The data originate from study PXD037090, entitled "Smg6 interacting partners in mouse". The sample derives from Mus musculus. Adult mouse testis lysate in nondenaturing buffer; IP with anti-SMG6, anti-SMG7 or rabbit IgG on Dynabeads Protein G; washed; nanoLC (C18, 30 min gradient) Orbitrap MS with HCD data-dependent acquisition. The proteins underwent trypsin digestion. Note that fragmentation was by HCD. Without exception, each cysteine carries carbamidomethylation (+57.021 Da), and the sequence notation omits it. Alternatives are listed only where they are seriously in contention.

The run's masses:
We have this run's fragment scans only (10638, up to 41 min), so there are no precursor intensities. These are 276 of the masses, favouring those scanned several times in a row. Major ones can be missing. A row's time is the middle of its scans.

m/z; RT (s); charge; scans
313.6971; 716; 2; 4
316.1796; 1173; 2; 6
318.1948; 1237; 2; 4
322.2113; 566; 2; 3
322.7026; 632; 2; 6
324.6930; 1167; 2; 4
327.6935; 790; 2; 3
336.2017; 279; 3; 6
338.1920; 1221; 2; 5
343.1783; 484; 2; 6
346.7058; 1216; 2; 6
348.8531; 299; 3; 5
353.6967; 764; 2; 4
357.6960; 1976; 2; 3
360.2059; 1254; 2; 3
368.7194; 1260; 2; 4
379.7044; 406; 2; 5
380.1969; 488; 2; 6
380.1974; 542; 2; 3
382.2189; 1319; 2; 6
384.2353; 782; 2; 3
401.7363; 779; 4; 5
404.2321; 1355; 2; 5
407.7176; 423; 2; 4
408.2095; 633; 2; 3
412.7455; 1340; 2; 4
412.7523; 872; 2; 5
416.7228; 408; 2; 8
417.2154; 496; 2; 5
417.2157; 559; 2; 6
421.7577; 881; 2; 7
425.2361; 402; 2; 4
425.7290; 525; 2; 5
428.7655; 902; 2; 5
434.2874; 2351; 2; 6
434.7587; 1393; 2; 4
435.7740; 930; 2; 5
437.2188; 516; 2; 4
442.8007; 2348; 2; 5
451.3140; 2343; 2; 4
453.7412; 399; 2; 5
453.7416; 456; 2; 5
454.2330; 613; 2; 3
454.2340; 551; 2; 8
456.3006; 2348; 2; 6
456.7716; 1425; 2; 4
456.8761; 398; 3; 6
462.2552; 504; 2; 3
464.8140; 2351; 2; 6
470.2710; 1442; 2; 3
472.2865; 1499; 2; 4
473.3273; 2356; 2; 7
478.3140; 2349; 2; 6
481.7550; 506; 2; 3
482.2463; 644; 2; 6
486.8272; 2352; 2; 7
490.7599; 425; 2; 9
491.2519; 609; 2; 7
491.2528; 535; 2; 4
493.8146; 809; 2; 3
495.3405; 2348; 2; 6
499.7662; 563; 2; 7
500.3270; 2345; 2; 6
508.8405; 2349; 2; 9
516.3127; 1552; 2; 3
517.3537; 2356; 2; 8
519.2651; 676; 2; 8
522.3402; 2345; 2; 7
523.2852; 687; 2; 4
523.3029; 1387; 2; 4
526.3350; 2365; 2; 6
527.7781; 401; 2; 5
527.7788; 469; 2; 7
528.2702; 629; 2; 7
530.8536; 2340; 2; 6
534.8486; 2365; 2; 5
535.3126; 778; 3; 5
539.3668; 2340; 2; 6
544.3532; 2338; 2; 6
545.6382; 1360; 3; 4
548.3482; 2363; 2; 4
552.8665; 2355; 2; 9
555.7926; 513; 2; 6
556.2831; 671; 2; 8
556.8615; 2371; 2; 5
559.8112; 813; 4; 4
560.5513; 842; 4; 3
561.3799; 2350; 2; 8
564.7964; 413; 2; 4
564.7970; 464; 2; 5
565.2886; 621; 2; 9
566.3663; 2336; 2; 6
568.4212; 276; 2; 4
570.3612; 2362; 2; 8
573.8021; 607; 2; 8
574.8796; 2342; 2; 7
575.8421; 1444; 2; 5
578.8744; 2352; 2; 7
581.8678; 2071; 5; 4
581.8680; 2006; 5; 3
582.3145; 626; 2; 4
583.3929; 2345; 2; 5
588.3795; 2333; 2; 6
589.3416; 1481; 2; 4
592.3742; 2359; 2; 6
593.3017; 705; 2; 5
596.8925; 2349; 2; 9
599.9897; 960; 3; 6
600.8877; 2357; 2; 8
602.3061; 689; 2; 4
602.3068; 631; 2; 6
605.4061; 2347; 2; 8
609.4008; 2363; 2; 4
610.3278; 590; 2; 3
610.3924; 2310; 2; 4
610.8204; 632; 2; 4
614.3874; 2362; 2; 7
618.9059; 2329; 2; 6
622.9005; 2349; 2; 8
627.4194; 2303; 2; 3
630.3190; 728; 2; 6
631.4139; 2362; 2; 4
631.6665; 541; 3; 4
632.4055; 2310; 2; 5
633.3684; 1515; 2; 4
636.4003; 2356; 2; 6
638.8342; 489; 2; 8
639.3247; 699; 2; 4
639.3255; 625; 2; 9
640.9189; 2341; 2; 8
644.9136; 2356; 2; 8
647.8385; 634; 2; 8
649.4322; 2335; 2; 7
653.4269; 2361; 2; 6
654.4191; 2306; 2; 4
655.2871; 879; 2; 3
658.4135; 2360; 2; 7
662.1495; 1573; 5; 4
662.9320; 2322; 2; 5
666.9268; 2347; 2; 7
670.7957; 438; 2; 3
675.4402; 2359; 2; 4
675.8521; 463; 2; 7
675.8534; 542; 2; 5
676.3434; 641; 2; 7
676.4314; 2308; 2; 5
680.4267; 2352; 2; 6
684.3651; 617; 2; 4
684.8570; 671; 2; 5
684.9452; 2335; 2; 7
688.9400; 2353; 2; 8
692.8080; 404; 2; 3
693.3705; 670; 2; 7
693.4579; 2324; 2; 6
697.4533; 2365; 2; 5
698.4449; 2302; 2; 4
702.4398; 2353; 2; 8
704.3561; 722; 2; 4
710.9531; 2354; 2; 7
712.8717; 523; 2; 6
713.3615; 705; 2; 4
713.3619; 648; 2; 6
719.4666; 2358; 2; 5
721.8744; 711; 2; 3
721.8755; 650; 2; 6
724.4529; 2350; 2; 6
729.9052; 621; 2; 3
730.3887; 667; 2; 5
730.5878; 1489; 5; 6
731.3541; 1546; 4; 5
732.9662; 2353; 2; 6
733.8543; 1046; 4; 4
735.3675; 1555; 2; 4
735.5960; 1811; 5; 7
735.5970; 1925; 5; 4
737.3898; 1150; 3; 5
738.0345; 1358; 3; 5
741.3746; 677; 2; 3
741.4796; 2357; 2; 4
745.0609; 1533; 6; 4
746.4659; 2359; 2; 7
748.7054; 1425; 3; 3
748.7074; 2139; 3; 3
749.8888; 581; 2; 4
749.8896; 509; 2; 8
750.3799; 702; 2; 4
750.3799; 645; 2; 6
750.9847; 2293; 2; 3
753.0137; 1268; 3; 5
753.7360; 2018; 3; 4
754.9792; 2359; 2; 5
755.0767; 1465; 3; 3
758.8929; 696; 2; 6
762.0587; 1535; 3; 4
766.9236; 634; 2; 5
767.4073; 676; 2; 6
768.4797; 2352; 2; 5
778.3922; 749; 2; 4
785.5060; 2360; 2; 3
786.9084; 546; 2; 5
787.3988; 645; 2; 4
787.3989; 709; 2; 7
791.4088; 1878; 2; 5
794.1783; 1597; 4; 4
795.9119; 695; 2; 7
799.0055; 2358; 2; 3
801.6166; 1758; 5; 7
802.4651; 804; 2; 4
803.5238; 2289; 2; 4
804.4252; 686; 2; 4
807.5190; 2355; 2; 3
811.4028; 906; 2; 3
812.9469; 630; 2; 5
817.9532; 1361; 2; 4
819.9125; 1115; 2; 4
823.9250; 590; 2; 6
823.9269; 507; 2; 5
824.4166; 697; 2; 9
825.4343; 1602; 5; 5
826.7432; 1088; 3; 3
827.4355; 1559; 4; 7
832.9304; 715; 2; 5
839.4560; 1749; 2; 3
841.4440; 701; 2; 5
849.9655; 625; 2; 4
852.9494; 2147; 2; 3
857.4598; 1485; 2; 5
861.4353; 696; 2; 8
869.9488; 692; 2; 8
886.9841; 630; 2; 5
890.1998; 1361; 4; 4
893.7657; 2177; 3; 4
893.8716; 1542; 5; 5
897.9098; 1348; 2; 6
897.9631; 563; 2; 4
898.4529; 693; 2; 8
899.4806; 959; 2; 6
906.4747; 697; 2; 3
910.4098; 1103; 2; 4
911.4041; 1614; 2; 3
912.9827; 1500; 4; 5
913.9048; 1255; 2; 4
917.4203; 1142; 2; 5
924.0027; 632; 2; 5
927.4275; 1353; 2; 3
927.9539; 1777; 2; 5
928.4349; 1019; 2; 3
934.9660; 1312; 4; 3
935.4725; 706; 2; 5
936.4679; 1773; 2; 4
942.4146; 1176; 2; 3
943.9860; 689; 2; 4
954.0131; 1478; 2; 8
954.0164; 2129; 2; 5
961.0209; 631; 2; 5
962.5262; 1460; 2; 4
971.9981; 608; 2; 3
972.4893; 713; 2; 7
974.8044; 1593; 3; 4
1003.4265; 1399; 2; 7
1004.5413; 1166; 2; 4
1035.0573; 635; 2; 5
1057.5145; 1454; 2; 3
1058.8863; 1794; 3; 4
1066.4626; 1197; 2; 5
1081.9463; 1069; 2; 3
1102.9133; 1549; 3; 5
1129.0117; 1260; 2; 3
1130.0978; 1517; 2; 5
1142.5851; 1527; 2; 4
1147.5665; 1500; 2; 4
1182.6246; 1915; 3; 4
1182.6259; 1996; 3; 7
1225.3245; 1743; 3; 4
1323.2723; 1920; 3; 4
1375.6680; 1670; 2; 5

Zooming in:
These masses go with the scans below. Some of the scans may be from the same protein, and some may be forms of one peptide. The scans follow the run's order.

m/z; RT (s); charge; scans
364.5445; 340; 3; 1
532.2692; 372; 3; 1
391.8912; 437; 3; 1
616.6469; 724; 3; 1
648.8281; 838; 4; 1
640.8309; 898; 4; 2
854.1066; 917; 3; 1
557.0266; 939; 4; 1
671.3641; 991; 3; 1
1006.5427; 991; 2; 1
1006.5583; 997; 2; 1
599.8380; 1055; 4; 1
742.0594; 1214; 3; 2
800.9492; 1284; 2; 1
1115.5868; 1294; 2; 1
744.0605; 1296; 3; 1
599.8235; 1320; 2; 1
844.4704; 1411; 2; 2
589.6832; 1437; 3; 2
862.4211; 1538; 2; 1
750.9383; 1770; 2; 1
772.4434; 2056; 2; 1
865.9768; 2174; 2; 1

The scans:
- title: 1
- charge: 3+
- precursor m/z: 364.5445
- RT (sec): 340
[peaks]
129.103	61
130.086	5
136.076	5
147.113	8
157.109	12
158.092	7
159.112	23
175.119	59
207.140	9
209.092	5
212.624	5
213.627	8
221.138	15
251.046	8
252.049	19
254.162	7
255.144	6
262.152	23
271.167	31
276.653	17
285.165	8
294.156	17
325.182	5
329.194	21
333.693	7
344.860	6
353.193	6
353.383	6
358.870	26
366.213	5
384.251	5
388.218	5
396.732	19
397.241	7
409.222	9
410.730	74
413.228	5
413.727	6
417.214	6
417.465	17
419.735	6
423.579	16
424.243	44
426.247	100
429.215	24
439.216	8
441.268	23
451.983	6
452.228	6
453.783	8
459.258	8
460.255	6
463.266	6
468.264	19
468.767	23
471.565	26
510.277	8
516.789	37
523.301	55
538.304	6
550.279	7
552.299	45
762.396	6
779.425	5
Labelled peaks: 175.12 y1, 329.19 y3, 426.25 y4, 213.63 y4^2, 523.30 y5, 262.15 y5^2, 779.43 y7, 468.26 y8^2, 157.11 b2^2, 441.27 b3, 221.14 b3^2, 285.17 b4^2, 333.69 b5^2, 410.73 b7^2, 459.26 b8^2, 158.09 y1-NH3, 254.16 y2-H2O, 255.14 y2-NH3, 409.22 y4-NH3, 762.40 y7-NH3, 424.24 b3-NH3, 212.62 b3-NH3^2, 552.30 b4-NH3, 276.65 b4-NH3^2, 325.18 b5-NH3^2, 358.87 precursor-NH3^3, 413.23 int. RQQ, 510.28 int. RQQP, 468.77 y8^2 13C
Peptide candidates:
  RRQQPPGPR 0.99

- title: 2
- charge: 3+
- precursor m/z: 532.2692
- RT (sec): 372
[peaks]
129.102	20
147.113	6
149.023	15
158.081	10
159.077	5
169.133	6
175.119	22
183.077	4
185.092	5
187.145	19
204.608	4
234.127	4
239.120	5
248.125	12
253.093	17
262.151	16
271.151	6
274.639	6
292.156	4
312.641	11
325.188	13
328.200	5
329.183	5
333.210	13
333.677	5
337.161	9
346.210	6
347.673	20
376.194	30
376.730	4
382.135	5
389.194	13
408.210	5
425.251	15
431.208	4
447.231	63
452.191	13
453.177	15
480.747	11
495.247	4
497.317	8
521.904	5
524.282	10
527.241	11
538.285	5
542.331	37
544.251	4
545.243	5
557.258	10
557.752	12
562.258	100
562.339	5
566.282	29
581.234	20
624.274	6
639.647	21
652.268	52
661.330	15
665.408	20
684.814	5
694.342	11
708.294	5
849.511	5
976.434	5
Labelled peaks: 147.11 y1, 346.21 y3, 542.33 y5, 271.15 b2, 408.21 b3, 204.61 b3^2, 495.25 b4, 248.13 b4^2, 566.28 b5, 694.34 b6, 347.67 b6^2, 527.24 b9^2, 129.10 y1-H2O, 328.20 y3-H2O, 329.18 y3-NH3, 239.12 b4-H2O^2, 274.64 b5-H2O^2, 389.19 b7-H2O^2, 538.29 a5, 325.19 int. PVQ
Peptide candidates:
  NRHSAQTEEPVQAK 0.99

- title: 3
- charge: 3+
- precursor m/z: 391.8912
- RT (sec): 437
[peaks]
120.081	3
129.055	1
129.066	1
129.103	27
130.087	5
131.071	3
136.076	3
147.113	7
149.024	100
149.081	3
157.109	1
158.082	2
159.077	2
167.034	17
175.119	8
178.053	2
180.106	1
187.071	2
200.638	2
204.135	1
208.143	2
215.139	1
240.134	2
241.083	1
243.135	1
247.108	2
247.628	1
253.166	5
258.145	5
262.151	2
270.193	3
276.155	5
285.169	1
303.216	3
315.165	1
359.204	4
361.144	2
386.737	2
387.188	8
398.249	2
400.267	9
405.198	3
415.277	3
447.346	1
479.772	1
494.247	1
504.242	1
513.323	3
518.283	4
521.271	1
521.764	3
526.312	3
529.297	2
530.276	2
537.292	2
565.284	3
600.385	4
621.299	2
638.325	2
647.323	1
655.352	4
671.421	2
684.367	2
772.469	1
Labelled peaks: 175.12 y1, 303.22 y2, 400.27 y3, 200.64 y3^2, 600.39 y5, 671.42 y6, 772.47 y7, 386.74 y7^2, 479.77 y9^2, 157.11 y1-H2O
Peptide candidates:
  SKDATASLPKR 0.90

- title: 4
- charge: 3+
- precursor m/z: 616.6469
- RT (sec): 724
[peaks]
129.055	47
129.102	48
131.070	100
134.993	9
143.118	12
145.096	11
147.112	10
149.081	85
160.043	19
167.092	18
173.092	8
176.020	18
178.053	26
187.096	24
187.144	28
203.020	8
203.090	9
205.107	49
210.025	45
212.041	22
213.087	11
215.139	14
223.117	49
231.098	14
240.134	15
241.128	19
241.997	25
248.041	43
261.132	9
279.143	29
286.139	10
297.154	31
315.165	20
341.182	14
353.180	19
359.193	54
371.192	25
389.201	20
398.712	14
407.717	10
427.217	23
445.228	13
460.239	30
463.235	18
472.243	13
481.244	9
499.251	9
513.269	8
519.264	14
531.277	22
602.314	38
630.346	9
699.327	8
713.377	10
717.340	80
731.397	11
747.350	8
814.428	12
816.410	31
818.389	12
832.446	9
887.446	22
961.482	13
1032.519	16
Labelled peaks: nothing assigned
Peptide candidates: not identified

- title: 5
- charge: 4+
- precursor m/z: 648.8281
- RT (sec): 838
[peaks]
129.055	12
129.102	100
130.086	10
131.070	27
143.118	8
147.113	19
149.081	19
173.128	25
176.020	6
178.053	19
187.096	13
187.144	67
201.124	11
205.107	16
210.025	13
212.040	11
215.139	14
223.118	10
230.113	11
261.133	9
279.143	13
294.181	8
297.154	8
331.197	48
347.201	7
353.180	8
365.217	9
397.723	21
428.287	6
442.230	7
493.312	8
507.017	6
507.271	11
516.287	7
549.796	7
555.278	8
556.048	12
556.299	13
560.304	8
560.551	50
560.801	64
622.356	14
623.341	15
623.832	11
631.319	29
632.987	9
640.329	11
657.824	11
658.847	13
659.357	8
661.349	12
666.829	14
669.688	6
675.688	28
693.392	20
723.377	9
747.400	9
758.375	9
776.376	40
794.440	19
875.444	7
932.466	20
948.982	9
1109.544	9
Labelled peaks: 147.11 y1, 331.20 y3, 560.30 y5, 661.35 y6, 776.38 y7, 875.44 y8, 932.47 y9, 201.12 b2, 428.29 b4, 666.83 b12^2, 129.10 y1-H2O, 130.09 y1-NH3, 442.23 y4-NH3, 657.82 b12-H2O^2, 173.13 a2
Peptide candidates:
  TVKVNW[Dioxidation]KADGNSVTQGVDTTQPSK 0.35

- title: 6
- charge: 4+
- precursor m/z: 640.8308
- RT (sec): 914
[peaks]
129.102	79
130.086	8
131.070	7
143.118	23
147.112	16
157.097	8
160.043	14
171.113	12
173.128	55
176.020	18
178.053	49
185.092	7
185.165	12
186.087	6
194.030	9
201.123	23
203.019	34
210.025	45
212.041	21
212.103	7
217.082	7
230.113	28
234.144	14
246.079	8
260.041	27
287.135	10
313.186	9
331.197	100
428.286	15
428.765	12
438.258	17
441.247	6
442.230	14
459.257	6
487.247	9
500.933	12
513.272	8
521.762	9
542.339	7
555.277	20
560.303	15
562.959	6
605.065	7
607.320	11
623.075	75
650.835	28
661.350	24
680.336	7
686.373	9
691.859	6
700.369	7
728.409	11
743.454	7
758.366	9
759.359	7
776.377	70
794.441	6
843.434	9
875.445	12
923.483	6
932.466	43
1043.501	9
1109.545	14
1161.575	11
Labelled peaks: 147.11 y1, 234.14 y2, 331.20 y3, 459.26 y4, 560.30 y5, 661.35 y6, 776.38 y7, 875.45 y8, 932.47 y9, 1161.58 y11, 201.12 b2, 428.29 b4, 728.41 b6, 607.32 b11^2, 650.84 b12^2, 700.37 b13^2, 500.93 b14^3, 843.43 b16^2, 129.10 y1-H2O, 130.09 y1-NH3, 313.19 y3-H2O, 157.10 y3-H2O^2, 441.25 y4-H2O, 442.23 y4-NH3, 758.37 y7-H2O, 1043.50 y10-NH3, 521.76 y10-H2O^2, 513.27 b9-NH3^2, 691.86 b13-NH3^2, 173.13 a2, 185.09 int. PS, 186.09 int. QG, 212.10 int. TQ-H2O, 217.08 int. DT, 230.11 int. TQ, 287.14 int. TQG
Peptide candidates:
  TVKVNWKADGNSVTQGVDTTQPSK 0.99

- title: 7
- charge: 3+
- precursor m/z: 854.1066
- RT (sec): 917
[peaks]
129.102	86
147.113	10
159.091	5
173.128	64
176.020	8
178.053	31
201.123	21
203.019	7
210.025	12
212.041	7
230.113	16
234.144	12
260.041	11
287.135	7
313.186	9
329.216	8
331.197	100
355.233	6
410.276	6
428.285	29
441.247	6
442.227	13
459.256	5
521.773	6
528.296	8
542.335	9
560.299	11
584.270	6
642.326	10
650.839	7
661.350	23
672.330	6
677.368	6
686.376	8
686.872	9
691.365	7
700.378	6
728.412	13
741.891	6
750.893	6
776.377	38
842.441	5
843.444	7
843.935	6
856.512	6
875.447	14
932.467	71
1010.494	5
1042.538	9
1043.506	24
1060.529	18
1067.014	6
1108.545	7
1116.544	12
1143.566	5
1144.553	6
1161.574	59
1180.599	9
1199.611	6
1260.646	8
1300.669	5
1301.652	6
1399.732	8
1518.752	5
Same neutral mass as scan 6, at another charge and at about the same time. Recurring here: that scan's y3, y4, y5, y6, y7, y8, y9 and y11.
Labelled peaks: 147.11 y1, 234.14 y2, 331.20 y3, 459.26 y4, 560.30 y5, 661.35 y6, 776.38 y7, 875.45 y8, 932.47 y9, 1060.53 y10, 1161.57 y11, 1260.65 y12, 1518.75 y15, 1067.01 y20^2, 1116.54 y21^2, 1180.60 y22^2, 201.12 b2, 329.22 b3, 428.29 b4, 542.34 b5, 728.41 b6, 856.51 b7, 1300.67 b12, 650.84 b12^2, 1399.73 b13, 700.38 b13^2, 750.89 b14^2, 843.44 b16^2, 129.10 y1-H2O, 313.19 y3-H2O, 441.25 y4-H2O, 442.23 y4-NH3, 1043.51 y10-NH3, 1143.57 y11-H2O, 1144.55 y11-NH3, 410.28 b4-H2O, 642.33 b12-NH3^2, 691.37 b13-H2O^2, 741.89 b14-H2O^2, 1042.54 b20-H2O^2, 173.13 a2, 230.11 int. TQ, 287.14 int. TQG, 528.30 int. KVNW, 159.09 W immonium
Peptide candidates:
  TVKVNWKADGNSVTQGVDTTQPSK 0.99

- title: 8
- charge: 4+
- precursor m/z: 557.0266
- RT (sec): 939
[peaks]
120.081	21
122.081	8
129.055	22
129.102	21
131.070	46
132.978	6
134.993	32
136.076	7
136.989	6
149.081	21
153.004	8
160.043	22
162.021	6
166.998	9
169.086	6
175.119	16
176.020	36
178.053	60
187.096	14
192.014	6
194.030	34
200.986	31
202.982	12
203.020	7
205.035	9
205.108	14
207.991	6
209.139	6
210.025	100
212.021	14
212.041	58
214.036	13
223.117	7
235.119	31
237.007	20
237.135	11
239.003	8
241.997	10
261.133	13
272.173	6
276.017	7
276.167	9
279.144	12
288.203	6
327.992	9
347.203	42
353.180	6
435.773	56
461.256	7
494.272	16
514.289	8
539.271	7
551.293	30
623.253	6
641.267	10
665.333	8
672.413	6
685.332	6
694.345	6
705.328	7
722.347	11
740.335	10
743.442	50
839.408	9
Labelled peaks: 175.12 y1, 276.17 y2, 347.20 y3, 494.27 y4, 551.29 y5, 665.33 y6, 235.12 b2, 641.27 b6, 740.34 b7, 839.41 b8, 705.33 y7-NH3, 685.33 y13-NH3^2, 623.25 b6-H2O, 120.08 F immonium
Peptide candidates:
  HPGSFDVVHVKDANGNGFATR 0.99

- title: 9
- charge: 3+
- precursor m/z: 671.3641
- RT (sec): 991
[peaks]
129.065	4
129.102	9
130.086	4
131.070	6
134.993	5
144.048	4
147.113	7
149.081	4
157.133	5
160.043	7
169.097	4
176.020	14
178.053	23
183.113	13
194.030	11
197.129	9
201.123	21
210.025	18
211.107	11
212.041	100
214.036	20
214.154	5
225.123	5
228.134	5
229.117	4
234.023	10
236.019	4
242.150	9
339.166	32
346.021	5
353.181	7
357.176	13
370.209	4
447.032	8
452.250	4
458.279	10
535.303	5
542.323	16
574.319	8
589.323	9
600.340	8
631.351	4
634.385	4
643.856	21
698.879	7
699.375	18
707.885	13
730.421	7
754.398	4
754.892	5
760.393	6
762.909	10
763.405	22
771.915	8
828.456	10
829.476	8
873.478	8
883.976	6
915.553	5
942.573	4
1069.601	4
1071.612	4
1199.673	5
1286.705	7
Labelled peaks: 147.11 y1, 574.32 y6, 730.42 y7, 942.57 y9, 1071.61 y10, 1199.67 y12, 600.34 y12^2, 1286.71 y13, 643.86 y13^2, 707.89 y14^2, 771.92 y15^2, 828.46 y16^2, 229.12 b2, 357.18 b3, 129.10 y1-H2O, 130.09 y1-NH3, 698.88 y14-H2O^2, 699.38 y14-NH3^2, 762.91 y15-H2O^2, 763.41 y15-NH3^2, 883.98 y17-NH3^2, 211.11 b2-H2O, 339.17 b3-H2O, 452.25 b4-H2O, 201.12 a2, 370.21 int. QLQ
Peptide candidates:
  EVQLQQSGAELVRPGSSVK 0.99

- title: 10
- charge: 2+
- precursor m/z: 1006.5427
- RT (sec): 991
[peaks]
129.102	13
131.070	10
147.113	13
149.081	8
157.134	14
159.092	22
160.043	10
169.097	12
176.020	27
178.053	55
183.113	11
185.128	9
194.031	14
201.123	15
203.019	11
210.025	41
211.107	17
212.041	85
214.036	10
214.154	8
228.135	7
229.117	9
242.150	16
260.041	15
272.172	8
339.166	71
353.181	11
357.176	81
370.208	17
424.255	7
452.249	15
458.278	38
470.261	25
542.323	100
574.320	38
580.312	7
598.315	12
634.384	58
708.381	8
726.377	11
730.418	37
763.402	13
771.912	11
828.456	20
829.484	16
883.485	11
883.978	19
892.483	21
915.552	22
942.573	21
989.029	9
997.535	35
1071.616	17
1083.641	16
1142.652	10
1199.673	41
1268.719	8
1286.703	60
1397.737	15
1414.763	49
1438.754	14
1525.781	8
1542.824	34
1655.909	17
The same neutral mass as scan 9, at another charge and at about the same time. Shared peaks include that scan's y6, y7, y9, y10, y12, y13, y15^2 and y16^2.
Labelled peaks: 147.11 y1, 574.32 y6, 730.42 y7, 829.48 y8, 942.57 y9, 1071.62 y10, 1142.65 y11, 1199.67 y12, 1286.70 y13, 1414.76 y14, 1542.82 y15, 771.91 y15^2, 1655.91 y16, 828.46 y16^2, 892.48 y17^2, 229.12 b2, 357.18 b3, 470.26 b4, 598.32 b5, 726.38 b6, 1438.75 b13, 129.10 y1-H2O, 1397.74 y14-NH3, 1525.78 y15-NH3, 763.40 y15-NH3^2, 883.49 y17-H2O^2, 883.98 y17-NH3^2, 211.11 b2-H2O, 339.17 b3-H2O, 452.25 b4-H2O, 580.31 b5-H2O, 201.12 a2, 997.54 precursor-H2O^2, 214.15 int. QL-CO, 228.14 int. VQ, 242.15 int. QL, 370.21 int. QLQ
Peptide candidates:
  EVQLQQSGAELVRPGSSVK 0.99

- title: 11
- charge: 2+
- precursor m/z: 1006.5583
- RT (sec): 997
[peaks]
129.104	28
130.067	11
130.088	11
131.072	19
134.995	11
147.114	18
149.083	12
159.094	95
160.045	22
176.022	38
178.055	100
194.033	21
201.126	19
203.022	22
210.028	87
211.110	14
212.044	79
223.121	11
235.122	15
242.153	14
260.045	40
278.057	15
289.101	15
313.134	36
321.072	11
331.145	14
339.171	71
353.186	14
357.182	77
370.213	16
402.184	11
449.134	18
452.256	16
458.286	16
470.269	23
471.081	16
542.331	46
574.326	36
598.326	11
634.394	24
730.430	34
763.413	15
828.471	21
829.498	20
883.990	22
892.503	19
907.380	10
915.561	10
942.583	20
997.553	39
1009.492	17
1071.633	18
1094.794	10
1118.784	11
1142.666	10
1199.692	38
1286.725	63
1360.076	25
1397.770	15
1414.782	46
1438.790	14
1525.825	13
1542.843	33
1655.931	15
Labelled peaks: 147.11 y1, 574.33 y6, 730.43 y7, 829.50 y8, 942.58 y9, 1071.63 y10, 1142.67 y11, 1199.69 y12, 1286.73 y13, 1414.78 y14, 1542.84 y15, 1655.93 y16, 828.47 y16^2, 892.50 y17^2, 129.10 y1-H2O, 130.09 y1-NH3, 1397.77 y14-NH3, 1525.83 y15-NH3, 763.41 y15-NH3^2, 883.99 y17-NH3^2, 211.11 b2-NH3, 339.17 b3-NH3, 452.26 b4-NH3, 997.55 precursor-NH3^2, 370.21 int. QLQ
Peptide candidates:
  QVQLQQSGAELVRPGSSVK at M+1 0.90

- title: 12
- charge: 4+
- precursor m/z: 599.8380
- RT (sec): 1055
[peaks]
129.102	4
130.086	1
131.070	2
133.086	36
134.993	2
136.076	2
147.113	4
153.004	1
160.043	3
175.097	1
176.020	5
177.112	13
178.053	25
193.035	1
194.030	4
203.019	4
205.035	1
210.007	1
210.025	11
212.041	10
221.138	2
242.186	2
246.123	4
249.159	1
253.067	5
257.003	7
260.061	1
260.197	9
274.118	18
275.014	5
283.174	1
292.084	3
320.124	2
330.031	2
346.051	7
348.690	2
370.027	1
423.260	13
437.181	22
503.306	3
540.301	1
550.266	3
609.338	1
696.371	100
Labelled peaks: nothing assigned
Peptide candidates: unknown

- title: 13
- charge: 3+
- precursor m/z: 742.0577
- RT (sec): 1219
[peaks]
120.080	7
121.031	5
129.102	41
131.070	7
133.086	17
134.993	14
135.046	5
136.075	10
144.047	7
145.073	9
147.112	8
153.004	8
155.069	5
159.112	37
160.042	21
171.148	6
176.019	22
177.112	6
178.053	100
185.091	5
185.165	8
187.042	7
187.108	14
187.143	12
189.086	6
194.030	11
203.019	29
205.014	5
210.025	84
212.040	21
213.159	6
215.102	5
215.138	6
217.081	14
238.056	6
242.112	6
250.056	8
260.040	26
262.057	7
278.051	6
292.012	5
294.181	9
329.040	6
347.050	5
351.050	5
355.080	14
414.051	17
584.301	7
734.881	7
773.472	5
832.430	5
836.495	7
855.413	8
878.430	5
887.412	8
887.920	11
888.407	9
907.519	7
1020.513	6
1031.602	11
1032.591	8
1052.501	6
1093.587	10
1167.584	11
Labelled peaks: nothing assigned
Peptide candidates: unassigned

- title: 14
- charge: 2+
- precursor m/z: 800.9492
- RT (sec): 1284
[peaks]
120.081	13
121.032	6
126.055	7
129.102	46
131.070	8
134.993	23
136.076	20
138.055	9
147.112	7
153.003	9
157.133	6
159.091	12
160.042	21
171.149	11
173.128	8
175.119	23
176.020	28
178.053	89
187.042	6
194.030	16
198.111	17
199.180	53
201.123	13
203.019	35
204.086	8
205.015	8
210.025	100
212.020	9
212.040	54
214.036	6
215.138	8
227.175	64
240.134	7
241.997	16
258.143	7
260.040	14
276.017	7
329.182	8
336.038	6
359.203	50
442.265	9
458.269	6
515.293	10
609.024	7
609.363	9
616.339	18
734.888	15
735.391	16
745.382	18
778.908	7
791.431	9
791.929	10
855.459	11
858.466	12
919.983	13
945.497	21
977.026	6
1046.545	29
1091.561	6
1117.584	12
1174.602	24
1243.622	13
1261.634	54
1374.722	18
Labelled peaks: 175.12 y1, 359.20 y3, 458.27 y4, 515.29 y5, 616.34 y6, 745.38 y7, 858.47 y8, 945.50 y9, 1046.55 y10, 1117.58 y11, 1174.60 y12, 1261.63 y13, 1374.72 y14, 227.18 b2, 1243.62 y13-H2O, 199.18 a2, 240.13 int. ISG-H2O, 258.14 int. ISG, 329.18 int. ISGA
Peptide candidates:
  LLISGATSLETGVPSR 0.99

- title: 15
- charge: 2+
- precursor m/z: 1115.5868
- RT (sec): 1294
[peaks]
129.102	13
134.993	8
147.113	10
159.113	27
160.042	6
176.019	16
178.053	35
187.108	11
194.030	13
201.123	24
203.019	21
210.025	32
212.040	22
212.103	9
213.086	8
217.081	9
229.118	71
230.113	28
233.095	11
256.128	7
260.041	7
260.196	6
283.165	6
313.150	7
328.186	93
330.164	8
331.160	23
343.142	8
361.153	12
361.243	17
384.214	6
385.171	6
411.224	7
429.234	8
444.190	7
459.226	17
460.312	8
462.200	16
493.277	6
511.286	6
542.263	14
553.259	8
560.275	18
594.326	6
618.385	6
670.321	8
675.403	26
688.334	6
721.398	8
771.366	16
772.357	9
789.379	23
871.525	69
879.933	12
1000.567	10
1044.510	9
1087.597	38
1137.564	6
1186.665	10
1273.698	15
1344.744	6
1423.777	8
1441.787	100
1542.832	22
Labelled peaks: nothing assigned
Peptide candidates: no reliable match

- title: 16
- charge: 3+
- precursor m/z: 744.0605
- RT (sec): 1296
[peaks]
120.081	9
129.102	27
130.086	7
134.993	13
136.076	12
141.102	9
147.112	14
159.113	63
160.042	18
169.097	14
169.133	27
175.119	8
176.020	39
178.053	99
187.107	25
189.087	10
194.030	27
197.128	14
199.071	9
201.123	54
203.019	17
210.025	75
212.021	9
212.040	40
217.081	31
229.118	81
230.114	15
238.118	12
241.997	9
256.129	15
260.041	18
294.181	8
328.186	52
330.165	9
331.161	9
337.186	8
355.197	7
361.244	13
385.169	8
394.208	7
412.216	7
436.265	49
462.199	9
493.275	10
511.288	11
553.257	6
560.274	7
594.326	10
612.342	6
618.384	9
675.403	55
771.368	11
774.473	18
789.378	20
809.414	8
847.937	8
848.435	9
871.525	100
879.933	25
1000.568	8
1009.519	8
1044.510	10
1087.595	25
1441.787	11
Labelled peaks: nothing assigned
Peptide candidates: no reliable match

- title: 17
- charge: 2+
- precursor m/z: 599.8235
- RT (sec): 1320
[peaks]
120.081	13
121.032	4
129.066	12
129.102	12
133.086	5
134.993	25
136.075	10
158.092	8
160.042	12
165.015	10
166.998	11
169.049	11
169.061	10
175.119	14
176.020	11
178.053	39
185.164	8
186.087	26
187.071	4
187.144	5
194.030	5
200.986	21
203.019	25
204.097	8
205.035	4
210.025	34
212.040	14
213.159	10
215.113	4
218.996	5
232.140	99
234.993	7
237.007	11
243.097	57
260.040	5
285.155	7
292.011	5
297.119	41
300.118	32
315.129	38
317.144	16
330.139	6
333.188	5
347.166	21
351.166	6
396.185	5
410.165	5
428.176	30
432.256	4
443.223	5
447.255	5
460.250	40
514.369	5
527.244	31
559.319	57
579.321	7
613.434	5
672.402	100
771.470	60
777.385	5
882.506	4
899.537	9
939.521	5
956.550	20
Labelled peaks: 175.12 y1, 232.14 y2, 347.17 y3, 460.25 y4, 559.32 y5, 672.40 y6, 771.47 y7, 899.54 y8, 956.55 y9, 243.10 b2, 300.12 b3, 428.18 b4, 527.24 b5, 158.09 y1-NH3, 215.11 y2-NH3, 330.14 y3-NH3, 443.22 y4-NH3, 882.51 y8-NH3, 939.52 y9-NH3, 410.17 b4-H2O, 169.06 int. EG-H2O, 185.16 int. VL-CO, 186.09 int. GQ, 187.07 int. EG, 213.16 int. VL, 285.16 int. GQV, 297.12 int. EGQ-H2O, 315.13 int. EGQ
Peptide candidates:
  [Acetyl]-AEGQVLVLDGR 0.99

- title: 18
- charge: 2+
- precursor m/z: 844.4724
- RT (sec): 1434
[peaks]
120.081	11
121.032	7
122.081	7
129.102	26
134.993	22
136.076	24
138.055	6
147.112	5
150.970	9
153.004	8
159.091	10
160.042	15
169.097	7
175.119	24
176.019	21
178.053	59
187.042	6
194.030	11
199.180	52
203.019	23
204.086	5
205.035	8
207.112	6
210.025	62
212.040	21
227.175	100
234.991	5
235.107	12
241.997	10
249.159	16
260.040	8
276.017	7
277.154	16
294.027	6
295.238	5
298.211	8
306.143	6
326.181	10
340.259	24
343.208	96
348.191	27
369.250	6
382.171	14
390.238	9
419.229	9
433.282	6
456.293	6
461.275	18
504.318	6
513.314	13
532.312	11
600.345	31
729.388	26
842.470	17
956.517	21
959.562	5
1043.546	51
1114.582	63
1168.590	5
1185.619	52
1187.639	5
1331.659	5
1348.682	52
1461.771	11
Labelled peaks: 175.12 y1, 343.21 y3, 456.29 y4, 513.31 y5, 600.35 y6, 729.39 y7, 842.47 y8, 956.52 y9, 1043.55 y10, 1114.58 y11, 1185.62 y12, 1348.68 y13, 1461.77 y14, 227.18 b2, 340.26 b3, 959.56 b9, 326.18 y3-NH3, 1168.59 y12-NH3, 1331.66 y13-NH3, 199.18 a2, 169.10 int. PA, 207.11 int. YA-CO, 235.11 int. YA, 249.16 int. IY-CO, 277.15 int. IY, 306.14 int. YAA, 348.19 int. IYA, 390.24 int. LIY, 419.23 int. IYAA, 461.28 int. LIYA, 136.08 Y immonium
Peptide candidates:
  LLIYAASNLESGIPAR 0.99

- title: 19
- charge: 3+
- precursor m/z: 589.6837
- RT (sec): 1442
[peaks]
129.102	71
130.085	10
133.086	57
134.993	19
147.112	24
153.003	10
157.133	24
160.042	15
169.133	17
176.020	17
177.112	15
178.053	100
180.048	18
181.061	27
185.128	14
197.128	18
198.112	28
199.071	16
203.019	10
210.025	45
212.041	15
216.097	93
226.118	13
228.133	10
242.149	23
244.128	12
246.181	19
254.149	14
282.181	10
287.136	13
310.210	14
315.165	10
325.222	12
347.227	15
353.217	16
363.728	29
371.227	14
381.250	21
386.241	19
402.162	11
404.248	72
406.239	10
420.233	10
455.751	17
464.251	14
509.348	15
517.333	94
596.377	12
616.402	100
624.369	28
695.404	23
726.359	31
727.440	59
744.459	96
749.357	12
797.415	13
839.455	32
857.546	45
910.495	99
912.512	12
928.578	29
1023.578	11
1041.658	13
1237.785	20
Labelled peaks: 147.11 y1, 246.18 y2, 347.23 y3, 404.25 y4, 517.33 y5, 616.40 y6, 744.46 y7, 857.55 y8, 928.58 y9, 1041.66 y10, 1237.79 y12, 216.10 b2, 287.14 b3, 402.16 b4, 839.46 b8, 420.23 b8^2, 910.50 b9, 455.75 b9^2, 1023.58 b10, 129.10 y1-H2O, 130.09 y1-NH3, 386.24 y4-H2O, 363.73 y7-H2O^2, 199.07 b2-NH3, 157.13 int. LA-CO, 169.13 int. PV-CO, 185.13 int. LA, 197.13 int. PV, 228.13 int. QV, 242.15 int. IQ, 244.13 int. DK, 310.21 int. PVL, 315.17 int. ADK, 325.22 int. KPV, 371.23 int. VLGT, 381.25 int. PVLA
Peptide candidates:
  SQADKPVLAIQVLGTVK 0.99

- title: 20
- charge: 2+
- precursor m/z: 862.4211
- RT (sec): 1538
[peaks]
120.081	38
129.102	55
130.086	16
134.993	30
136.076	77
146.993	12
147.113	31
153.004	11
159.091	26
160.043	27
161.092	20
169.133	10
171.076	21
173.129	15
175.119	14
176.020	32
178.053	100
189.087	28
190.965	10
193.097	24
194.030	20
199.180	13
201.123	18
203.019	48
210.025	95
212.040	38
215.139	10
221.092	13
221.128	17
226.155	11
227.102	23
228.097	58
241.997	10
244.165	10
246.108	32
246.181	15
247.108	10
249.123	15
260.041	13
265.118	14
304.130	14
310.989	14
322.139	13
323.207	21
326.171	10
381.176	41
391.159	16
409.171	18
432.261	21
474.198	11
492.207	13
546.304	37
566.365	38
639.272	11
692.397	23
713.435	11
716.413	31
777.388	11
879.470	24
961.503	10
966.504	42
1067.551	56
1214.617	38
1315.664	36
Labelled peaks: 147.11 y1, 246.18 y2, 432.26 y3, 546.30 y4, 716.41 y6, 879.47 y7, 966.50 y8, 1067.55 y9, 1214.62 y10, 1315.66 y11, 189.09 b2, 246.11 b3, 409.17 b4, 129.10 y1-H2O, 130.09 y1-NH3, 171.08 b2-H2O, 228.10 b3-H2O, 391.16 b4-H2O, 492.21 b5-H2O, 639.27 b6-H2O, 161.09 a2, 381.18 a4, 193.10 int. GY-CO, 221.09 int. GY, 221.13 int. TF-CO, 247.11 int. YT-H2O, 249.12 int. TF, 265.12 int. YT, 304.13 int. GYT-H2O, 322.14 int. GYT, 120.08 F immonium, 136.08 Y immonium, 159.09 W immonium
Peptide candidates:
  TSGYTFTSYGINWVK 0.99

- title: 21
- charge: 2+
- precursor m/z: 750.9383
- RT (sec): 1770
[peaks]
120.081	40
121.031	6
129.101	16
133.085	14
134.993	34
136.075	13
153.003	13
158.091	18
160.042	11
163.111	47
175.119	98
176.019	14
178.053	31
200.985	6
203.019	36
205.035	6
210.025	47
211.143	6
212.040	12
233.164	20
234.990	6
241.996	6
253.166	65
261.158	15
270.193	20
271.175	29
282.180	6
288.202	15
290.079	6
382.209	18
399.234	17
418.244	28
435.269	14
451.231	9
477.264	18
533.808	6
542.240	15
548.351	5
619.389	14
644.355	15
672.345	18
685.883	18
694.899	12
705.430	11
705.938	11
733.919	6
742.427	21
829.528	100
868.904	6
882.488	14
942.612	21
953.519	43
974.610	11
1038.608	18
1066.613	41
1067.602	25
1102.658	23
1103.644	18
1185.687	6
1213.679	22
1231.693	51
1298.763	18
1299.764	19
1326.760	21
Labelled peaks: 175.12 y1, 288.20 y2, 435.27 y3, 548.35 y4, 619.39 y5, 829.53 y7, 942.61 y8, 1102.66 y9, 1231.69 y10, 270.19 b2, 399.23 b3, 672.35 b5, 882.49 b7, 953.52 b8, 477.26 b8^2, 1066.61 b9, 533.81 b9^2, 1213.68 b10, 1326.76 b11, 158.09 y1-NH3, 271.18 y2-NH3, 418.24 y3-NH3, 685.88 y11-NH3^2, 253.17 b2-NH3, 382.21 b3-NH3, 542.24 b4-NH3, 644.36 a5, 1038.61 a9, 1185.69 a10, 1298.76 a11, 742.43 precursor-NH3^2, 211.14 int. LP, 233.16 int. IF-CO, 261.16 int. IF, 282.18 int. PLA, 290.08 int. EC, 120.08 F immonium, 1299.76 a11 13C
Peptide candidates:
  LRECLPLAIFLR 0.99

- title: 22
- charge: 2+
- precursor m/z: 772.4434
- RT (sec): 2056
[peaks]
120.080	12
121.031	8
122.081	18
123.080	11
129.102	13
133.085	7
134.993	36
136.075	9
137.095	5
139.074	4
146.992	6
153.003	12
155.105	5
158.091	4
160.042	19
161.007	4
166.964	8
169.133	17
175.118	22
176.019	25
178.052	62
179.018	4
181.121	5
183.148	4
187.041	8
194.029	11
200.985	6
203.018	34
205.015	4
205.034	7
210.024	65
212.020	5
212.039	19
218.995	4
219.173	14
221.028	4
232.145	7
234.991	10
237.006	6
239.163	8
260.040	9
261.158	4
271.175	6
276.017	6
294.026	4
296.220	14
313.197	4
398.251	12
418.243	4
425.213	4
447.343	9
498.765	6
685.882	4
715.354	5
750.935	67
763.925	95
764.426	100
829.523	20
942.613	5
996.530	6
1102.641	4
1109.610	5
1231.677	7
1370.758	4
Against scan 21, this peptide measures about 43.01 Da heavier. Shared peaks include scan 21's y1, y7, y8, y9 and y10. Shifted by that mass, divided by the ion's charge: that scan's b2 to 313.20, b5 to 715.35, b8 to 996.53, b8^2 to 498.77, b9 to 1109.61.
Labelled peaks: 175.12 y1, 829.52 y7, 942.61 y8, 1102.64 y9, 1231.68 y10, 313.20 b2, 715.35 b5, 996.53 b8, 498.77 b8^2, 1109.61 b9, 158.09 y1-NH3, 271.18 y2-NH3, 418.24 y3-NH3, 1370.76 y11-NH3, 685.88 y11-NH3^2, 425.21 b3-NH3, 129.10 a1, 763.93 precursor-NH3^2, 120.08 F immonium, 764.43 precursor-NH3^2 13C
Peptide candidates:
  [Carbamyl]-LRECLPLAIFLR 0.65

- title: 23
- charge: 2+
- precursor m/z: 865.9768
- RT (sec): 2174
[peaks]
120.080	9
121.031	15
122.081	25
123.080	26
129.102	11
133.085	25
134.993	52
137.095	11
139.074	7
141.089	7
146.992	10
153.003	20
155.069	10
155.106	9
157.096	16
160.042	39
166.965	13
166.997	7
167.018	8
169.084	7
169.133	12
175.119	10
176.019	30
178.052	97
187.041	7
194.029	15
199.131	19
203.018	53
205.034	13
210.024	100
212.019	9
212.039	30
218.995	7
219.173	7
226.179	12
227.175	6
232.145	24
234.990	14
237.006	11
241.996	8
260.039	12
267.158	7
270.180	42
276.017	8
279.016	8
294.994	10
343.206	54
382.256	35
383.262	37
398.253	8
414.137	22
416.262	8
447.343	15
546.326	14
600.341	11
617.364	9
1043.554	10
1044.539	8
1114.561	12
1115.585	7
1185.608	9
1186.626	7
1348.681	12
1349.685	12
Against scan 18, this peptide measures about 43.01 Da heavier. Shared peaks include scan 18's y1, y3, y6, y10, y12 and y13. Shifted by that mass: scan 18's b2 to 270.18, b3 to 383.26.
Labelled peaks: 175.12 y1, 343.21 y3, 600.34 y6, 1043.55 y10, 1185.61 y12, 1348.68 y13, 157.10 b1, 270.18 b2, 383.26 b3, 546.33 b4, 617.36 b5, 1114.56 b10-NH3, 129.10 a1, 1349.69 y13 13C
Peptide candidates:
  [Carbamyl]-LLIYAASNLESGIPAR 0.90

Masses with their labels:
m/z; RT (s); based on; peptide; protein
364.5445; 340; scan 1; RRQQPPGPR; Ybx2
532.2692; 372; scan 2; NRHSAQTEEPVQAK; Pcm1
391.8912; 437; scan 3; SKDATASLPKR; Pcm1
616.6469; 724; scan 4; unknown; -
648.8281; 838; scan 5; TVKVNW[Dioxidation]KADGNSVTQGVDTTQPSK (only a guess); -
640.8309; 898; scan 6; TVKVNWKADGNSVTQGVDTTQPSK; -
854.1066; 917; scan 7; TVKVNWKADGNSVTQGVDTTQPSK; -
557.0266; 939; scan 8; HPGSFDVVHVKDANGNGFATR; Rps4l
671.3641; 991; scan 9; EVQLQQSGAELVRPGSSVK; Igh
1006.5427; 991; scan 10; EVQLQQSGAELVRPGSSVK; Igh
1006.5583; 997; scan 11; QVQLQQSGAELVRPGSSVK at M+1; -
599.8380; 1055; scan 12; unknown; -
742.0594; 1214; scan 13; unknown; -
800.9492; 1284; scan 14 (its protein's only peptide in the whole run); LLISGATSLETGVPSR; scFv 6H8 (rests on one peptide)
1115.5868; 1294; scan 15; unknown; -
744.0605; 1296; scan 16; unknown; -
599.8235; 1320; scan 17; [Acetyl]-AEGQVLVLDGR; Rpl13a
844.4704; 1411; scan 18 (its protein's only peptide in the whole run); LLIYAASNLESGIPAR; Ig kappa chain V-III region CBPC 101 (P01664) (rests on one peptide)
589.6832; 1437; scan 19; SQADKPVLAIQVLGTVK; Ybx2
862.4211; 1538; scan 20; TSGYTFTSYGINWVK; a variant or close relative of Igh
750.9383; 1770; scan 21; LRECLPLAIFLR; Rps4l
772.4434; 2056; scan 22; [Carbamyl]-LRECLPLAIFLR (uncertain); Rps4l, if the peptide is right
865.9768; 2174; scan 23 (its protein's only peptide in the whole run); [Carbamyl]-LLIYAASNLESGIPAR; Ig kappa chain V-III region CBPC 101 (P01664) (rests on one peptide)

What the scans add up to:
- Scans 1 and 19: 2 peptides of Y-box-binding protein 2 (Ybx2, Q9Z2C8). These scans cover residues 85-101 and 330-338 of its 360 residues.
- Scans 2 and 3: 2 peptides of Pericentriolar material 1 protein (Pcm1, Q9R0L6). These scans cover residues 153-163 and 1329-1342 of its 2025 residues.
- Scans 8 and 21: 2 peptides of 40S ribosomal protein S4 (Rps4l, Q3V1Z5). These scans cover residues 38-49 and 201-221 of its 262 residues. Scan 22 may belong here too.
- Scans 9, 10 and 20: 2 peptides of Igh protein (Igh, Q569W9) or of its close relatives.